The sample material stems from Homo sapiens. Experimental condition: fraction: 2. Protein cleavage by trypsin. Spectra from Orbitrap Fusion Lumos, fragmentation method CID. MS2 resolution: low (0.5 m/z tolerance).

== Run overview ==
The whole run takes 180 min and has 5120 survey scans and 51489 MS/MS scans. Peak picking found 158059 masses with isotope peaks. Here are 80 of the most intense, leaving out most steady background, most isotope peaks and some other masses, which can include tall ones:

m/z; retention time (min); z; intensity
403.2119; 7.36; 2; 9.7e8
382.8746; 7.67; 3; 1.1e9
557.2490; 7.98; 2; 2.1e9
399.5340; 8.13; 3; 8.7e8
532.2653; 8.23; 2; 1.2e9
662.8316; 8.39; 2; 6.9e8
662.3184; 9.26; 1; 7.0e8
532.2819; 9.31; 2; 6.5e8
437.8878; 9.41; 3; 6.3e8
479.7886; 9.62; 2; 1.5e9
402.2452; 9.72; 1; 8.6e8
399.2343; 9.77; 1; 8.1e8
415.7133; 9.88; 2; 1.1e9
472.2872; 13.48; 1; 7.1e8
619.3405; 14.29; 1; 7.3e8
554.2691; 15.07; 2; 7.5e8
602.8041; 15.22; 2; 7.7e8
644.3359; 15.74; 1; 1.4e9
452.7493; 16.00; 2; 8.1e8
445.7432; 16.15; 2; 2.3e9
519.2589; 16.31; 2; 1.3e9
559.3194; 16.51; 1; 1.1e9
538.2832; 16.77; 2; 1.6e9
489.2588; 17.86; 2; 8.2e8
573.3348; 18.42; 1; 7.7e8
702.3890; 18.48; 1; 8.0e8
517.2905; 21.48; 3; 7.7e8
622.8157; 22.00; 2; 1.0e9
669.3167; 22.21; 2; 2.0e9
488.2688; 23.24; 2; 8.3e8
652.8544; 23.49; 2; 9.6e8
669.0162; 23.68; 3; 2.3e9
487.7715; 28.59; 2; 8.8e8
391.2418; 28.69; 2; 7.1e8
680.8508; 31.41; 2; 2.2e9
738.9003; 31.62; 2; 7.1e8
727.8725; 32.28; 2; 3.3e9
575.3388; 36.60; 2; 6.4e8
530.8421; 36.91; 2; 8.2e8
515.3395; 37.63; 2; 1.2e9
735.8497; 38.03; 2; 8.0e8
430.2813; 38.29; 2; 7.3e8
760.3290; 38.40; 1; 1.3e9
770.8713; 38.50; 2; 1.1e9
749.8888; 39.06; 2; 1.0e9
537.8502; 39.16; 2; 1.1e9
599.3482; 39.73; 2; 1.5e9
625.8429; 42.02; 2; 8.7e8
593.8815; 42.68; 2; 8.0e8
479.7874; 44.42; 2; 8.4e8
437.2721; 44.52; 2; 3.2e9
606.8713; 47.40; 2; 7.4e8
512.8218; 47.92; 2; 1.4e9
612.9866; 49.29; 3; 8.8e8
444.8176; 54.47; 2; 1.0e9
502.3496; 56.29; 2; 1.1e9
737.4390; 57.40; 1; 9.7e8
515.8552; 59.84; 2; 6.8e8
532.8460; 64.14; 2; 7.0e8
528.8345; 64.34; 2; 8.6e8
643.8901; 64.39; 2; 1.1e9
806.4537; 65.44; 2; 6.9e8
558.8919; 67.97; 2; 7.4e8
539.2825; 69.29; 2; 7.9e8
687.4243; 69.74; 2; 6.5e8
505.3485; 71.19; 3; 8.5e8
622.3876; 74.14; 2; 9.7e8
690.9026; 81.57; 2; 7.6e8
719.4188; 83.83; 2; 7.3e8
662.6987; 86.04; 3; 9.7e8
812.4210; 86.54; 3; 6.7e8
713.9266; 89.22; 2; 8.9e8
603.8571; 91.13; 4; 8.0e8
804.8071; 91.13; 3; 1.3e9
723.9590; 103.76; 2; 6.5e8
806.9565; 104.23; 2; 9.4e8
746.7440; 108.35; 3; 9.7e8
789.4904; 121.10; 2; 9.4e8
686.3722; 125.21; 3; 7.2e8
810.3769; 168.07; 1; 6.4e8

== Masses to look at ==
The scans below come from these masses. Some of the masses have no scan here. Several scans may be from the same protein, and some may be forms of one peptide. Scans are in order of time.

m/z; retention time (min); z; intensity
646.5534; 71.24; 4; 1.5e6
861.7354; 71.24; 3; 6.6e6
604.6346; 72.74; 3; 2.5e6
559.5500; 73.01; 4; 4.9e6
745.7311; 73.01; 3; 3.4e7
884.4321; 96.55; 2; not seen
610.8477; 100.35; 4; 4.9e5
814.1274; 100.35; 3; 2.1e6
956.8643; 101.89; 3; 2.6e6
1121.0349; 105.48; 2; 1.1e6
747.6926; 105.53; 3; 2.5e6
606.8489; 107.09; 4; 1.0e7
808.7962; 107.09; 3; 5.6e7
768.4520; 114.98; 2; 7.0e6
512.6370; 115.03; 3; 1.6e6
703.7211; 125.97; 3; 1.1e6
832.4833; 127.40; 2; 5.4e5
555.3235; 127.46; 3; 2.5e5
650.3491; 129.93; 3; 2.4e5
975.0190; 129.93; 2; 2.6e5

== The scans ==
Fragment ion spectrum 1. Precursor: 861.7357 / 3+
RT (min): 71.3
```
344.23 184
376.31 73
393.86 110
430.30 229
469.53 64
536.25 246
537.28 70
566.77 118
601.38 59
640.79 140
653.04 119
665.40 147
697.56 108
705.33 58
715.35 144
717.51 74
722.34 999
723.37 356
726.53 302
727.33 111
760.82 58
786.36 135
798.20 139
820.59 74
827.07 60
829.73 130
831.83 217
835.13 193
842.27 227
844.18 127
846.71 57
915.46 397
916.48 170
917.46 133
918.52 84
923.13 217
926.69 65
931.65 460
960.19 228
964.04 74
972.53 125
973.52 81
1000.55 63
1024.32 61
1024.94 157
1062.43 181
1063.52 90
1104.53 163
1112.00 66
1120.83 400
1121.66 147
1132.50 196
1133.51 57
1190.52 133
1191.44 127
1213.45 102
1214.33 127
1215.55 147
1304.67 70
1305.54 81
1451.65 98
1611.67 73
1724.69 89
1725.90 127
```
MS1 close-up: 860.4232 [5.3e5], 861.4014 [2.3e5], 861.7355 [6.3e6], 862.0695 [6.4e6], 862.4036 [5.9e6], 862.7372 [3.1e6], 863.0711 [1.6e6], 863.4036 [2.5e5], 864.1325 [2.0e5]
Potential peptides:
  [+229.1629]-NPC[+57.0215]NAEFQNFC[+57.0215]IHGEC[+57.0215]K[+229.1629] - very high, 99%
Source protein: Amphiregulin (AREG, P15514)
Fragment ions: 376.31: y1 | 536.25: y2 | 665.40: y3 | 722.34: y4 | 430.30: y5++ | 972.53: y6 | 1132.50: y7 | 566.77: y7++ | 640.79: y8++ | 697.56: y9++ | 835.13: y11++ | 1120.83: y16++ | 344.23: b1 | 601.38: b3 | 715.35: b4 | 786.36: b5 | 393.86: b5++ | 915.46: b6 | 1062.43: b7 | 1190.52: b8 | 1304.67: b9 | 653.04: b9++ | 1451.65: b10 | 726.53: b10++ | 1611.67: b11 | 1724.69: b12 | 931.65: b13++ | 960.19: b14++ | 1024.94: b15++ | 1104.53: b16++ | 705.33: y4-NH3 | 717.51: b10-H2O++ | 537.28: y2 iso1 | 723.37: y4 iso1 | 916.48: b6 iso1 | 973.52: y6 iso1 | 1063.52: b7 iso1 | 1133.51: y7 iso1

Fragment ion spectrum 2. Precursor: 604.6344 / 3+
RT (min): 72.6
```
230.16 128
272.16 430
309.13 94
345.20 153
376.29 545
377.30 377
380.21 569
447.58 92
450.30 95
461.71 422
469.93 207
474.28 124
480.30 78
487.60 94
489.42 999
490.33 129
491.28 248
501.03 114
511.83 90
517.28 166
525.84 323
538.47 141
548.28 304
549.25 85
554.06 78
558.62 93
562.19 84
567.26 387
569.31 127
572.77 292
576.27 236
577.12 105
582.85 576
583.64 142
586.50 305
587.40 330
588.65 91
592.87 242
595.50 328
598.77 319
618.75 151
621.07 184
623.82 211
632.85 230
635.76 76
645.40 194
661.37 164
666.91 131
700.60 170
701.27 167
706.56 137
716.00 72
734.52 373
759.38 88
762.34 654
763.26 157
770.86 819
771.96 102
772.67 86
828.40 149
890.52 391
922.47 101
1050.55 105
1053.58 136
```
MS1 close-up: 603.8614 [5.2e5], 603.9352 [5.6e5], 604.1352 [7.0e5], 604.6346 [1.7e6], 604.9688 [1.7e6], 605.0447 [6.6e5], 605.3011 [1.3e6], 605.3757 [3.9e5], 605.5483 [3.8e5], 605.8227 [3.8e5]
Potential peptides:
  [+229.1629]-DYHNYQTLFEPR - very high, 99%
Source protein: FMR1-interacting protein NUFIP1 (NUFIP1, Q9UHK0)
Fragment ions: 272.16: y2 | 548.28: y4 | 661.37: y5 | 762.34: y6 | 890.52: y7 | 1053.58: y8 | 734.52: y11++ | 345.20: b1 | 645.40: b3 | 759.38: b4 | 380.21: b4++ | 922.47: b5 | 461.71: b5++ | 1050.55: b6 | 525.84: b6++ | 576.27: b7++ | 632.85: b8++ | 706.56: b9++ | 770.86: b10++ | 567.26: b7-H2O++ | 623.82: b8-H2O++ | 480.30: a2 | 598.77: precursor-H2O+++ | 549.25: y4 iso1 | 763.26: y6 iso1

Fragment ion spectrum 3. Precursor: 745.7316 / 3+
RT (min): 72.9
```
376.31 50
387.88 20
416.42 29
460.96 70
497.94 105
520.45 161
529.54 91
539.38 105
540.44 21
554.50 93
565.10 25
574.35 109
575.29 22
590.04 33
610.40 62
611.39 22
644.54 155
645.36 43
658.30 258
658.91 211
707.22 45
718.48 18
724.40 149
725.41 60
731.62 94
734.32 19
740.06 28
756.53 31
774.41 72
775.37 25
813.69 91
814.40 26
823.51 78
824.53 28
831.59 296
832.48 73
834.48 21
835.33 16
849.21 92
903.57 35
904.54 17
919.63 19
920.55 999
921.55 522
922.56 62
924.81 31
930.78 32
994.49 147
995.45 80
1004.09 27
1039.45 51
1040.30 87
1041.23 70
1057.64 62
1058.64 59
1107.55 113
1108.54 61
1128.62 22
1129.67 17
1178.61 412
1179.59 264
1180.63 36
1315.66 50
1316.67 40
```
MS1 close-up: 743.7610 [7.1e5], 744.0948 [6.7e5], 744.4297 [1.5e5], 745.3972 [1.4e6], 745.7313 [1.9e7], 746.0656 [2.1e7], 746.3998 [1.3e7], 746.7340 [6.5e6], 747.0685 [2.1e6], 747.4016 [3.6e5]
Potential peptides:
  [+229.1629]-SAADAEGYLAHPVNAYK[+229.1629] - very high, 99%
Source protein: Prolyl 4-hydroxylase subunit alpha-2 (P4HA2, O15460)
Fragment ions: 376.31: y1 | 539.38: y2 | 610.40: y3 | 724.40: y4 | 823.51: y5 | 920.55: y6 | 460.96: y6++ | 1057.64: y7 | 529.54: y7++ | 1128.62: y8 | 731.62: y11++ | 831.59: y13++ | 574.35: b4 | 774.41: b6 | 994.49: b8 | 497.94: b8++ | 1107.55: b9 | 554.50: b9++ | 1178.61: b10 | 590.04: b10++ | 1315.66: b11 | 658.30: b11++ | 813.69: b14++ | 849.21: b15++ | 903.57: y6-NH3 | 540.44: y2 iso1 | 575.29: b4 iso1 | 611.39: y3 iso1 | 725.41: y4 iso1 | 775.37: b6 iso1 | 824.53: y5 iso1 | 904.54: y6-NH3 iso1 | 921.55: y6 iso1 | 995.45: b8 iso1 | 1108.54: b9 iso1 | 1129.67: y8 iso1 | 1179.59: b10 iso1 | 1316.67: b11 iso1

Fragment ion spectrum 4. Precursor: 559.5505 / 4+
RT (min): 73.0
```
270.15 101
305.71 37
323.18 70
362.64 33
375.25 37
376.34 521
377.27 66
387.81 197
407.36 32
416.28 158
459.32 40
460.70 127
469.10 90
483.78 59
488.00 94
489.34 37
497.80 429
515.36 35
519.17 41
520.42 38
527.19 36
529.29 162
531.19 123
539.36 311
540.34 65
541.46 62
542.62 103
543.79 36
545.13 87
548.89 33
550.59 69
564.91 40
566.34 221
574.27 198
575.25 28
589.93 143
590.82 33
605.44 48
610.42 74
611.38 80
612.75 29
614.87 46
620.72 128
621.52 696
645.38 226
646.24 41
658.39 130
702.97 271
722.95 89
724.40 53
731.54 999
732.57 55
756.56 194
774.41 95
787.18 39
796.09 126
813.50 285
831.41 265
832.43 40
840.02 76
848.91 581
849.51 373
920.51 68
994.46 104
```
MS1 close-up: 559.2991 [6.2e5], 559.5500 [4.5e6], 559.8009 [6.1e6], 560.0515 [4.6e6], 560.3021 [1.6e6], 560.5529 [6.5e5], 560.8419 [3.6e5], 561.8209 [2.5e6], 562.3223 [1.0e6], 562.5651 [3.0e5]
The same neutral mass as scan 3, at another charge and at about the same time. Recurring here: that scan's y1, y2, y3, y4, y6, y6++, y7++ and y11++.
Potential peptides:
  [+229.1629]-SAADAEGYLAHPVNAYK[+229.1629] - very high, 99%
Source protein: Prolyl 4-hydroxylase subunit alpha-2 (P4HA2, O15460)
Fragment ions: 376.34: y1 | 539.36: y2 | 270.15: y2++ | 610.42: y3 | 305.71: y3++ | 724.40: y4 | 920.51: y6 | 460.70: y6++ | 529.29: y7++ | 564.91: y8++ | 621.52: y9++ | 702.97: y10++ | 469.10: y10+++ | 731.54: y11++ | 488.00: y11+++ | 796.09: y12++ | 531.19: y12+++ | 459.32: b3 | 574.27: b4 | 645.38: b5 | 774.41: b6 | 387.81: b6++ | 416.28: b7++ | 994.46: b8 | 497.80: b8++ | 589.93: b10++ | 658.39: b11++ | 756.56: b13++ | 813.50: b14++ | 848.91: b15++ | 831.41: b7 or y13++ | 377.27: y1 iso1 | 540.34: y2 iso1 | 575.25: b4 iso1 | 646.24: b5 iso1

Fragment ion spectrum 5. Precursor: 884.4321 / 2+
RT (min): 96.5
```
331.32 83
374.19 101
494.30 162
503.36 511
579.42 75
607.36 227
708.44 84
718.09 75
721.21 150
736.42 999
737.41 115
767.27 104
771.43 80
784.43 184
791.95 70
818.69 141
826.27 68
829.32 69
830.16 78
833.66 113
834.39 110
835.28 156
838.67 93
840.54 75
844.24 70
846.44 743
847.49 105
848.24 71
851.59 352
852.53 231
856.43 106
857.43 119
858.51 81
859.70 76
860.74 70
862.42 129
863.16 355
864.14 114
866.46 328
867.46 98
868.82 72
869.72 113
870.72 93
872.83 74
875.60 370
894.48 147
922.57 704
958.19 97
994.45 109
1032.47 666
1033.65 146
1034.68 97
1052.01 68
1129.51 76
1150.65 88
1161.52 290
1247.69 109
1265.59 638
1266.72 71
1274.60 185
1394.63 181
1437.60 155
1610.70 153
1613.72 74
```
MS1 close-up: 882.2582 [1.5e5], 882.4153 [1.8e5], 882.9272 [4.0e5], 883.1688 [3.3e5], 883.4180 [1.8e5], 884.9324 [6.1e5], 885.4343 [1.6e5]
Potential peptides:
  [+229.1629]-TYLEWPMDEAQR - very high, 99%
Source protein: Toll-like receptor 2 (TLR2, O60603)
Fragment ions: 374.19: y3 | 503.36: y4 | 846.44: y7 | 1032.47: y8 | 1161.52: y9 | 1274.60: y10 | 1437.60: y11 | 331.32: b1 | 494.30: b2 | 607.36: b3 | 736.42: b4 | 922.57: b5 | 1150.65: b7 | 1265.59: b8 | 1394.63: b9 | 829.32: y7-NH3 | 1247.69: b8-H2O | 579.42: a3 | 708.44: a4 | 894.48: a5 | 875.60: precursor-H2O++ | 737.41: b4 iso1 | 847.49: y7 iso1 | 1033.65: y8 iso1 | 1266.72: b8 iso1

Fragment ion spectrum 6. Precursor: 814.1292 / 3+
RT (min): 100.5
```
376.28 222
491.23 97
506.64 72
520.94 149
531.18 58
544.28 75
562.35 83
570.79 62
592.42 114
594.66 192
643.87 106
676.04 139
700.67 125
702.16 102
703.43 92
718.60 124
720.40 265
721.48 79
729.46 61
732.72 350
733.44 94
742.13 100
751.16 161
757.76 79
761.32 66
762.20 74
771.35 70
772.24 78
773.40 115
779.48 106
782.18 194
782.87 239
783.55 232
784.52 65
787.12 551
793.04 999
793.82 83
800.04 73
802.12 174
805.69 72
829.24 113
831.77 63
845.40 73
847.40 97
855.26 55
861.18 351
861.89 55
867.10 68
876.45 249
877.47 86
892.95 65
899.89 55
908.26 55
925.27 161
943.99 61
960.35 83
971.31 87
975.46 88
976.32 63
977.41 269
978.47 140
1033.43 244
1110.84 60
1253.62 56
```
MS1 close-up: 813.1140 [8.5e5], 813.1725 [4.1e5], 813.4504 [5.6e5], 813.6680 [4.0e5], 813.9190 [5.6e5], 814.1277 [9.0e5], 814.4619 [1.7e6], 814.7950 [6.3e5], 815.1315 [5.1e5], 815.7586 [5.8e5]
Potential peptides:
  [+229.1629]-EK[+229.1629]NPLM[+15.9949]YLTGVQTDK[+229.1629] - very high, 99%
Source protein: Integrin alpha-2 (ITGA2, P17301)
Fragment ions: 376.28: y1 | 491.23: y2 | 592.42: y3 | 720.40: y4 | 876.45: y6 | 977.41: y7 | 1253.62: y9 | 520.94: b5++ | 676.04: b7++ | 732.72: b8++ | 782.87: b9++ | 861.18: b11++ | 925.27: b12++ | 975.46: b13++ | 703.43: y4-NH3 | 721.48: y4 iso1 | 877.47: y6 iso1 | 978.47: y7 iso1

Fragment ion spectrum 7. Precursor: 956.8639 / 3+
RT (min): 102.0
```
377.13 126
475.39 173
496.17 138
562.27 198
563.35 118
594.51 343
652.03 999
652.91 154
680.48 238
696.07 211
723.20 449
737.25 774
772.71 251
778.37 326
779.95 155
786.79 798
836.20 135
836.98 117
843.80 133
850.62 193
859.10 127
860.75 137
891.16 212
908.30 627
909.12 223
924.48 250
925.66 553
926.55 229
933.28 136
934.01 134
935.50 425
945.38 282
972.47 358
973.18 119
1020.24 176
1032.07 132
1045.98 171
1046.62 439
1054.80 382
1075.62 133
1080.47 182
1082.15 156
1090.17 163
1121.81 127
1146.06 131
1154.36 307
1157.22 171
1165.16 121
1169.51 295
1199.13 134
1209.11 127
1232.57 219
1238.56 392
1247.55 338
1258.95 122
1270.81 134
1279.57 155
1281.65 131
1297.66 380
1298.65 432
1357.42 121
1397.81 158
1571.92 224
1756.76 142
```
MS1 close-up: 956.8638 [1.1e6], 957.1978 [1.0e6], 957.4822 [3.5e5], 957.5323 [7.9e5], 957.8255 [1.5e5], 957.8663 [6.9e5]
Potential peptides:
  [+229.1629]-K[+229.1629]SSVVLDDGLVQDEFSESVK[+229.1629] - very high, 99%
Source protein: Leucyl-cystinyl aminopeptidase (LNPEP, Q9UIQ6)
Fragment ions: 475.39: y2 | 562.27: y3 | 778.37: y5 | 925.66: y6 | 1169.51: y8 | 1297.66: y9 | 860.75: b4 | 594.51: b7++ | 652.03: b8++ | 680.48: b9++ | 737.25: b10++ | 1571.92: b11 | 786.79: b11++ | 850.62: b12++ | 908.30: b13++ | 972.47: b14++ | 1154.36: b17++ | 1247.55: b19++ | 1279.57: y9-H2O | 1054.80: y17++ or y7 | 926.55: y6 iso1

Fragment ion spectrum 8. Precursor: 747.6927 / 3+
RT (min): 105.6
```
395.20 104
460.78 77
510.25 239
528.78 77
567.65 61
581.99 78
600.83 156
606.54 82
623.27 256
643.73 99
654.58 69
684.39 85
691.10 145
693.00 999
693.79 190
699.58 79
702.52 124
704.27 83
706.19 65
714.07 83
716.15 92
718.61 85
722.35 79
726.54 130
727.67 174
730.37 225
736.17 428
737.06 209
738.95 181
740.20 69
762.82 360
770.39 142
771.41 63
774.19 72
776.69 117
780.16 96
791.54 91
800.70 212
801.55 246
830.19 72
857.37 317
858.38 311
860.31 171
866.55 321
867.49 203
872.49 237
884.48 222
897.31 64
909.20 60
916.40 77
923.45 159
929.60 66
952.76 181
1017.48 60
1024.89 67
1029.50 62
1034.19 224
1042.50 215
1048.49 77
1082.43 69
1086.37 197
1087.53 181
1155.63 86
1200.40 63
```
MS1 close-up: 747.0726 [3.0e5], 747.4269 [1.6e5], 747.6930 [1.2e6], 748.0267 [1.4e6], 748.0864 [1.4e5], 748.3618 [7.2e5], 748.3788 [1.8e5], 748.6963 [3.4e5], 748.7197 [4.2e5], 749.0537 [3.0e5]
Potential peptides:
  [+229.1629]-GQEYTDYINASFIDGYR - high, 90%
Source protein: Receptor-type tyrosine-protein phosphatase epsilon (PTPRE, P23469)
Fragment ions: 395.20: y3 | 510.25: y4 | 623.27: y5 | 770.39: y6 | 857.37: y7 | 1042.50: y9 | 1155.63: y10 | 923.45: b6 | 1086.37: b7 | 693.00: b10++ | 736.17: b11++ | 866.55: b13++ | 952.76: b15++ | 1034.19: b16++ | 771.41: y6 iso1

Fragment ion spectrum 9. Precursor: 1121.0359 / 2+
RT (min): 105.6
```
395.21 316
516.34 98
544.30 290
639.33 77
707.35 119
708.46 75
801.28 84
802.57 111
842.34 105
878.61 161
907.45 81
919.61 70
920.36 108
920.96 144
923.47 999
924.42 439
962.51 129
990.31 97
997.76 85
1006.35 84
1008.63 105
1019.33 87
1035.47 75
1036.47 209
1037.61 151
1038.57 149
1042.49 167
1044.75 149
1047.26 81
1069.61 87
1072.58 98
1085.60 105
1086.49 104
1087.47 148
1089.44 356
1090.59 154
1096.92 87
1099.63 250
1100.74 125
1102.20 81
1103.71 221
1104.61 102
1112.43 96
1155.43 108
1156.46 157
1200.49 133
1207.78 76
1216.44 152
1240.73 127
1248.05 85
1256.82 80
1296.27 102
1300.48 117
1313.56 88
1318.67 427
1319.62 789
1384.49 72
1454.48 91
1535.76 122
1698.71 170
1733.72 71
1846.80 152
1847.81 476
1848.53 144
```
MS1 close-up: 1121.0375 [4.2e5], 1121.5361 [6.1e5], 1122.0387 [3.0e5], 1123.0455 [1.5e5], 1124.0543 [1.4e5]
The same neutral mass as scan 8, in a different charge state and at about the same time. Recurring here: scan 8's b6, b7, y3 and y9.
Potential peptides:
  [+229.1629]-GQEYTDYINASFIDGYR - very high, 99%
Source protein: Receptor-type tyrosine-protein phosphatase epsilon (PTPRE, P23469)
Fragment ions: 395.21: y3 | 1042.49: y9 | 1318.67: y11 | 544.30: b3 | 707.35: b4 | 923.47: b6 | 1086.49: b7 | 1313.56: b9 | 1384.49: b10 | 1846.80: b14 | 1069.61: b7-NH3 | 516.34: a3 | 924.42: b6 iso1

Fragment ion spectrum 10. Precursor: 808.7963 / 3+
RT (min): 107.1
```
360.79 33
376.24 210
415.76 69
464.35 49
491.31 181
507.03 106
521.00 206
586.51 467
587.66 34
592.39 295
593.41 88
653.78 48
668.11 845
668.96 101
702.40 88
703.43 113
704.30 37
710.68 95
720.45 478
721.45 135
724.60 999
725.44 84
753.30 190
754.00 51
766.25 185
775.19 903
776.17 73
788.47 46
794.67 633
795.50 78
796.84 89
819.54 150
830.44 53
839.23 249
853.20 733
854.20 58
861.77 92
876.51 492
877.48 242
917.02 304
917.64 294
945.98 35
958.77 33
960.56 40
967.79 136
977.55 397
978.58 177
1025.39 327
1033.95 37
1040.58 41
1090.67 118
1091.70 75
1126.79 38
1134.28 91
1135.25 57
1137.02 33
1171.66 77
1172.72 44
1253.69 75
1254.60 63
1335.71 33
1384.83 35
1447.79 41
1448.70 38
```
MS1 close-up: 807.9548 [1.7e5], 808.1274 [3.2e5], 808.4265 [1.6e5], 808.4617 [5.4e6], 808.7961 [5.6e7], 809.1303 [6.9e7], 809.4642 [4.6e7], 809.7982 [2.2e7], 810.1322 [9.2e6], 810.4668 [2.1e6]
Compared with scan 6, the neutral mass is about 16.00 Da lighter. Recurring here: that scan's b5++, y1, y2, y3, y4, y6, y7 and y9. Moved by the same mass, divided by the ion's charge: scan 6's b7++ to 668.11, b8++ to 724.60, b9++ to 775.19, b11++ to 853.20, b12++ to 917.02.
Potential peptides:
  [+229.1629]-EK[+229.1629]NPLMYLTGVQTDK[+229.1629] - very high, 99%
Source protein: Integrin alpha-2 (ITGA2, P17301)
Fragment ions: 376.24: y1 | 491.31: y2 | 592.39: y3 | 720.45: y4 | 360.79: y4++ | 819.54: y5 | 876.51: y6 | 977.55: y7 | 1090.67: y8 | 1253.69: y9 | 1384.83: y10 | 830.44: b3 | 415.76: b3++ | 464.35: b4++ | 1040.58: b5 | 521.00: b5++ | 1171.66: b6 | 586.51: b6++ | 668.11: b7++ | 1447.79: b8 | 724.60: b8++ | 775.19: b9++ | 853.20: b11++ | 917.02: b12++ | 967.79: b13++ | 1025.39: b14++ | 702.40: y4-H2O | 703.43: y4-NH3 | 960.56: y7-NH3 | 766.25: b9-H2O++ | 794.67: b10-H2O++ | 593.41: y3 iso1 | 704.30: y4-NH3 iso1 | 721.45: y4 iso1 | 877.48: y6 iso1 | 978.58: y7 iso1 | 1091.70: y8 iso1 | 1172.72: b6 iso1 | 1254.60: y9 iso1 | 1448.70: b8 iso1

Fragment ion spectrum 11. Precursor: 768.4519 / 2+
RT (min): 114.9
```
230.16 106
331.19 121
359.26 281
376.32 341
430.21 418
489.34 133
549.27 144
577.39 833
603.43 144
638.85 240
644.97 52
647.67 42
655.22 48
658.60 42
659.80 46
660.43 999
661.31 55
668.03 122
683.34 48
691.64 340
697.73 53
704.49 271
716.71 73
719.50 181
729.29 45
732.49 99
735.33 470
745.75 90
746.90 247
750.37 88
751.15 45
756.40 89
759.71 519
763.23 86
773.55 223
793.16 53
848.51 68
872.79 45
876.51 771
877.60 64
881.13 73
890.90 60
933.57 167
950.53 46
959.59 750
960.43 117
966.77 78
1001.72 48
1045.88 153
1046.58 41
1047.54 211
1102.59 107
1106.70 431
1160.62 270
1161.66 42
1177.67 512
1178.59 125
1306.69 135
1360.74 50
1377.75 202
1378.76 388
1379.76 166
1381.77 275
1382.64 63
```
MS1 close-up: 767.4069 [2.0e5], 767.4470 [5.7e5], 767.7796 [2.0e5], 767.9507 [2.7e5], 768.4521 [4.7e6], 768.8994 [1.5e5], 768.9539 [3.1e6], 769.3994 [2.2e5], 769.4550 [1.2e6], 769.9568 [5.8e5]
Potential peptides:
  [+229.1629]-EAFWLGNLK[+229.1629] - very high, 99%
Source protein: Fanconi anemia group D2 protein (FANCD2, Q9BXW9)
Fragment ions: 376.32: y1 | 489.34: y2 | 603.43: y3 | 660.43: y4 | 773.55: y5 | 959.59: y6 | 1106.70: y7 | 1177.67: y8 | 359.26: b1 | 430.21: b2 | 577.39: b3 | 876.51: b5 | 933.57: b6 | 1047.54: b7 | 1160.62: b8 | 331.19: a1 | 549.27: a3 | 848.51: a5 | 759.71: precursor-H2O++ | 661.31: y4 iso1 | 877.60: b5 iso1 | 960.43: y6 iso1 | 1161.66: b8 iso1 | 1178.59: y8 iso1

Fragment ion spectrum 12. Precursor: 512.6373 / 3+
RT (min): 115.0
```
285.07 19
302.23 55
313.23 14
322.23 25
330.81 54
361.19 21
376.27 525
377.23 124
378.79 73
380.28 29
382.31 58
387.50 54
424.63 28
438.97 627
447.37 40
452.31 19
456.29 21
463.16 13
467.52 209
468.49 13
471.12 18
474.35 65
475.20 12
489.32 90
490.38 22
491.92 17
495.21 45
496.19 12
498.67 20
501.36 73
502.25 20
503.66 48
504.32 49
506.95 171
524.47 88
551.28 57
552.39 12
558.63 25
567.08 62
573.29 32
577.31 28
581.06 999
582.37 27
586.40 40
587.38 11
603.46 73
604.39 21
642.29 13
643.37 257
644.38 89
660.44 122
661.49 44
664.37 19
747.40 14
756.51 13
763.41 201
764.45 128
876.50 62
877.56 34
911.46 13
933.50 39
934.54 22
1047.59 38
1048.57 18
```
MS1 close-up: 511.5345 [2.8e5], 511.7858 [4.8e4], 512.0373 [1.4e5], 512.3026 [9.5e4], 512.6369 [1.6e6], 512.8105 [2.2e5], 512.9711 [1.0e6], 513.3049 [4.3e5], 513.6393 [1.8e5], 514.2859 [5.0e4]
The same neutral mass as scan 11, at another charge and at about the same time. Recurring here: scan 11's b3, b5, b6, b7, y1, y2, y3 and y4.
Potential peptides:
  [+229.1629]-EAFWLGNLK[+229.1629] - very high, 99%
Source protein: Fanconi anemia group D2 protein (FANCD2, Q9BXW9)
Fragment ions: 376.27: y1 | 489.32: y2 | 603.46: y3 | 302.23: y3++ | 660.44: y4 | 330.81: y4++ | 387.50: y5++ | 577.31: b3 | 763.41: b4 | 382.31: b4++ | 876.50: b5 | 438.97: b5++ | 933.50: b6 | 467.52: b6++ | 1047.59: b7 | 524.47: b7++ | 581.06: b8++ | 586.40: y3-NH3 | 643.37: y4-NH3 | 506.95: precursor-H2O+++ | 377.23: y1 iso1 | 490.38: y2 iso1 | 587.38: y3-NH3 iso1 | 604.39: y3 iso1 | 644.38: y4-NH3 iso1 | 661.49: y4 iso1 | 764.45: b4 iso1 | 877.56: b5 iso1 | 934.54: b6 iso1 | 1048.57: b7 iso1

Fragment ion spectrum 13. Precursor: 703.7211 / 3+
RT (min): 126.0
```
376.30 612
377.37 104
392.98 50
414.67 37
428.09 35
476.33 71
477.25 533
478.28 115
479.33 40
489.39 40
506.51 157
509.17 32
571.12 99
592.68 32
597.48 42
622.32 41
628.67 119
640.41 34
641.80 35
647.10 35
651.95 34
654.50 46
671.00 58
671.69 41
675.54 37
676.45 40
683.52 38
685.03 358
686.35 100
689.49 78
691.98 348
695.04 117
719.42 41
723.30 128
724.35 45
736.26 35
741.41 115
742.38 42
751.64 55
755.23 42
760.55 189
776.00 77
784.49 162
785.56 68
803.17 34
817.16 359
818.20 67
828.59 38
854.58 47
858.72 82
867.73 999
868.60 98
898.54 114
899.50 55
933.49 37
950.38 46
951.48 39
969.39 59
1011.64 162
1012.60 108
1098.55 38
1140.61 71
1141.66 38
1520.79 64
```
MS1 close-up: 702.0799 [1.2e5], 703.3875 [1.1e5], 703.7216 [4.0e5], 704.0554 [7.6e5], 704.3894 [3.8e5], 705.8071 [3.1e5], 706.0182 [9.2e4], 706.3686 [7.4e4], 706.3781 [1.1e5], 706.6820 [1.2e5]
Potential peptides:
  [+229.1629]-VVNEINIEDLC[+47.9847]LTK[+229.1629] - high, 90%
Source protein: CDGSH iron-sulfur domain-containing protein 2 (CISD2, Q8N5K1)
Fragment ions: 376.30: y1 | 477.25: y2 | 741.41: y4 | 854.58: y5 | 969.39: y6 | 1098.55: y7 | 784.49: b5 | 898.54: b6 | 1011.64: b7 | 506.51: b7++ | 1140.61: b8 | 571.12: b8++ | 628.67: b9++ | 685.03: b10++ | 760.55: b11++ | 817.16: b12++ | 867.73: b13++ | 858.72: b13-H2O++ | 377.37: y1 iso1 | 478.28: y2 iso1 | 742.38: y4 iso1 | 785.56: b5 iso1 | 899.50: b6 iso1 | 1012.60: b7 iso1 | 1141.66: b8 iso1

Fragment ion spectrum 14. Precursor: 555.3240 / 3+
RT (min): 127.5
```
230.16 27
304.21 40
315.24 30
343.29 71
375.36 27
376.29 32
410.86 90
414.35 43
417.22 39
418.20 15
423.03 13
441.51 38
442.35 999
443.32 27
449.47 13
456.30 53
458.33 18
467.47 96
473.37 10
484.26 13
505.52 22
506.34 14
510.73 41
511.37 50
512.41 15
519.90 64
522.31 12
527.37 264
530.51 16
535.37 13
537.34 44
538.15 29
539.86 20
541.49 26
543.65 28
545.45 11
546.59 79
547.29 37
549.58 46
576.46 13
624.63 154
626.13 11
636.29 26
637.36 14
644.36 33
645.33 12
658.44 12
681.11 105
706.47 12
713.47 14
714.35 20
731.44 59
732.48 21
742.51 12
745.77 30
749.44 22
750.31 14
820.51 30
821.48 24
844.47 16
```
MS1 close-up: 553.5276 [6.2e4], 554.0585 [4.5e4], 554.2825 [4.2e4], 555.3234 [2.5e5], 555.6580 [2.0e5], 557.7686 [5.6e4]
Potential peptides:
  [+229.1629]-TGTFIALSNILER - high, 90%
Source protein: Receptor-type tyrosine-protein phosphatase epsilon (PTPRE, P23469)
Fragment ions: 304.21: y2 | 417.22: y3 | 644.36: y5 | 636.29: b4 | 749.44: b5 | 820.51: b6 | 410.86: b6++ | 467.47: b7++ | 624.63: b10++ | 681.11: b11++ | 418.20: y3 iso1 | 645.33: y5 iso1 | 750.31: b5 iso1

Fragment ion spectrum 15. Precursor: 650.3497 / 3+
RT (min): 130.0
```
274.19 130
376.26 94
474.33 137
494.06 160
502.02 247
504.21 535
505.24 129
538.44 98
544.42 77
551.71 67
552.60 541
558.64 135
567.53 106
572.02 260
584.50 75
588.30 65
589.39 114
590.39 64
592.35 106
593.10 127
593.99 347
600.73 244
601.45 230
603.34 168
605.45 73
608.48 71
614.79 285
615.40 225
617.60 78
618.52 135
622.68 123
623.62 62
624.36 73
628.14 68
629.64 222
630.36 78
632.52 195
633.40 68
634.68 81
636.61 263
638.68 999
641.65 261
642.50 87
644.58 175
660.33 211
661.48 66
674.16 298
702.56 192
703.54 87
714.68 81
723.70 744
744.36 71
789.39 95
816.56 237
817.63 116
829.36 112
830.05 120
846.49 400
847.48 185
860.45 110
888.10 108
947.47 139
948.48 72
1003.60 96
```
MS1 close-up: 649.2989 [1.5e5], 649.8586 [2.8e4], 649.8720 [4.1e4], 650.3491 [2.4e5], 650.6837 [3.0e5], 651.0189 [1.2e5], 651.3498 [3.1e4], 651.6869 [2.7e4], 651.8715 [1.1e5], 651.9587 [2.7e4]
Potential peptides:
  [+229.1629]-FVLINWTGEGVN[+0.9840]DVR - high, 95%
Source protein: Drebrin-like protein (DBNL, Q9UJU6)
Fragment ions: 274.19: y2 | 504.21: y4 | 603.34: y5 | 660.33: y6 | 789.39: y7 | 846.49: y8 | 947.47: y9 | 474.33: y9++ | 567.53: y10++ | 624.36: y11++ | 589.39: b3 | 702.56: b4 | 816.56: b5 | 552.60: b7++ | 674.16: b10++ | 723.70: b11++ | 888.10: b14++ | 572.02: b8-H2O++ | 829.36: y8-NH3 or b13-H2O++ | 644.58: precursor-H2O+++ | 505.24: y4 iso1 | 661.48: y6 iso1 | 703.54: b4 iso1 | 817.63: b5 iso1 | 847.48: y8 iso1 | 948.48: y9 iso1

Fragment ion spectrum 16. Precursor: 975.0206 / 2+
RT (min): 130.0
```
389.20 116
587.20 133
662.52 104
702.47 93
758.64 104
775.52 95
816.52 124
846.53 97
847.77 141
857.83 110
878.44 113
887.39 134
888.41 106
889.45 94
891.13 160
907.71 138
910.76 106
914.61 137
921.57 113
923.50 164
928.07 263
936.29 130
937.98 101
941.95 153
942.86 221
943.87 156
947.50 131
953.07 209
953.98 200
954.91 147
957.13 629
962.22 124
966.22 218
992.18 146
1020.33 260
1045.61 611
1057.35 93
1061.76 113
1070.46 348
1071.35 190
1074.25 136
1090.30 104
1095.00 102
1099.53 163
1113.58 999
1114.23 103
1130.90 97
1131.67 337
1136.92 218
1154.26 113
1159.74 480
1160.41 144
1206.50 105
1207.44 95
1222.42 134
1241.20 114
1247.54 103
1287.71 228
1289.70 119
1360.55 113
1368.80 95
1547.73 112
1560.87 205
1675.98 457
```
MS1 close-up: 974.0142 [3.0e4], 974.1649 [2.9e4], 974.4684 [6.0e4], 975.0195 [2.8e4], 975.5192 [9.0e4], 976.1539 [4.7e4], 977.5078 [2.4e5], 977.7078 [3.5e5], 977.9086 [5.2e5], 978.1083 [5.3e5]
The same neutral mass as scan 15, in a different charge state and at about the same time. Recurring here: scan 15's b4, b5, y8 and y9.
Potential peptides:
  [+229.1629]-FVLINWTGEGVN[+0.9840]DVR - moderate, 80%
Source protein: Drebrin-like protein (DBNL, Q9UJU6), if the peptide is right
Fragment ions: 389.20: y3 | 846.53: y8 | 947.50: y9 | 1247.54: y11 | 1360.55: y12 | 702.47: b4 | 816.52: b5 | 1289.70: b9 | 1560.87: b12 | 1675.98: b13 | 966.22: precursor-H2O++

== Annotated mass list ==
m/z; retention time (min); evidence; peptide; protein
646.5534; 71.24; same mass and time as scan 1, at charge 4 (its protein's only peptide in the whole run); [+229.1629]-NPC[+57.0215]NAEFQNFC[+57.0215]IHGEC[+57.0215]K[+229.1629]; AREG (rests on one peptide)
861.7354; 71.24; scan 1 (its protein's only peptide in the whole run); [+229.1629]-NPC[+57.0215]NAEFQNFC[+57.0215]IHGEC[+57.0215]K[+229.1629]; AREG (rests on one peptide)
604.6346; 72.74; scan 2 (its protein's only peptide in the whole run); [+229.1629]-DYHNYQTLFEPR; NUFIP1 (rests on one peptide)
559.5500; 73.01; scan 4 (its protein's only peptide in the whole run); [+229.1629]-SAADAEGYLAHPVNAYK[+229.1629]; P4HA2 (rests on one peptide)
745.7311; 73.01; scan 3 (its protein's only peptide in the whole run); [+229.1629]-SAADAEGYLAHPVNAYK[+229.1629]; P4HA2 (rests on one peptide)
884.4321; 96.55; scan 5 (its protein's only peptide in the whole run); [+229.1629]-TYLEWPMDEAQR; TLR2 (rests on one peptide)
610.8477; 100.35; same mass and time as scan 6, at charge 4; [+229.1629]-EK[+229.1629]NPLM[+15.9949]YLTGVQTDK[+229.1629]; ITGA2
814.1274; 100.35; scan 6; [+229.1629]-EK[+229.1629]NPLM[+15.9949]YLTGVQTDK[+229.1629]; ITGA2
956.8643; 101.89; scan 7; [+229.1629]-K[+229.1629]SSVVLDDGLVQDEFSESVK[+229.1629]; LNPEP
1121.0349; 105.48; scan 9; [+229.1629]-GQEYTDYINASFIDGYR; PTPRE
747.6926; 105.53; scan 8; [+229.1629]-GQEYTDYINASFIDGYR; PTPRE
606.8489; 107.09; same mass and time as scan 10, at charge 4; [+229.1629]-EK[+229.1629]NPLMYLTGVQTDK[+229.1629]; ITGA2
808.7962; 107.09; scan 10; [+229.1629]-EK[+229.1629]NPLMYLTGVQTDK[+229.1629]; ITGA2
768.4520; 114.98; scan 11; [+229.1629]-EAFWLGNLK[+229.1629]; FANCD2
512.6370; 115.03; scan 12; [+229.1629]-EAFWLGNLK[+229.1629]; FANCD2
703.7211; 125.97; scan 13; [+229.1629]-VVNEINIEDLC[+47.9847]LTK[+229.1629]; CISD2
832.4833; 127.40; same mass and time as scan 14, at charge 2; [+229.1629]-TGTFIALSNILER; PTPRE
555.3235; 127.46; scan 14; [+229.1629]-TGTFIALSNILER; PTPRE
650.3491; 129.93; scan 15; [+229.1629]-FVLINWTGEGVN[+0.9840]DVR; DBNL
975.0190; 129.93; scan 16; [+229.1629]-FVLINWTGEGVN[+0.9840]DVR (uncertain); DBNL, if the peptide is right

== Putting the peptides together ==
- Scans 8, 9 and 14: 2 peptides of Receptor-type tyrosine-protein phosphatase epsilon (PTPRE, P23469). These scans cover residues 475-491 and 637-649 of its 700 residues.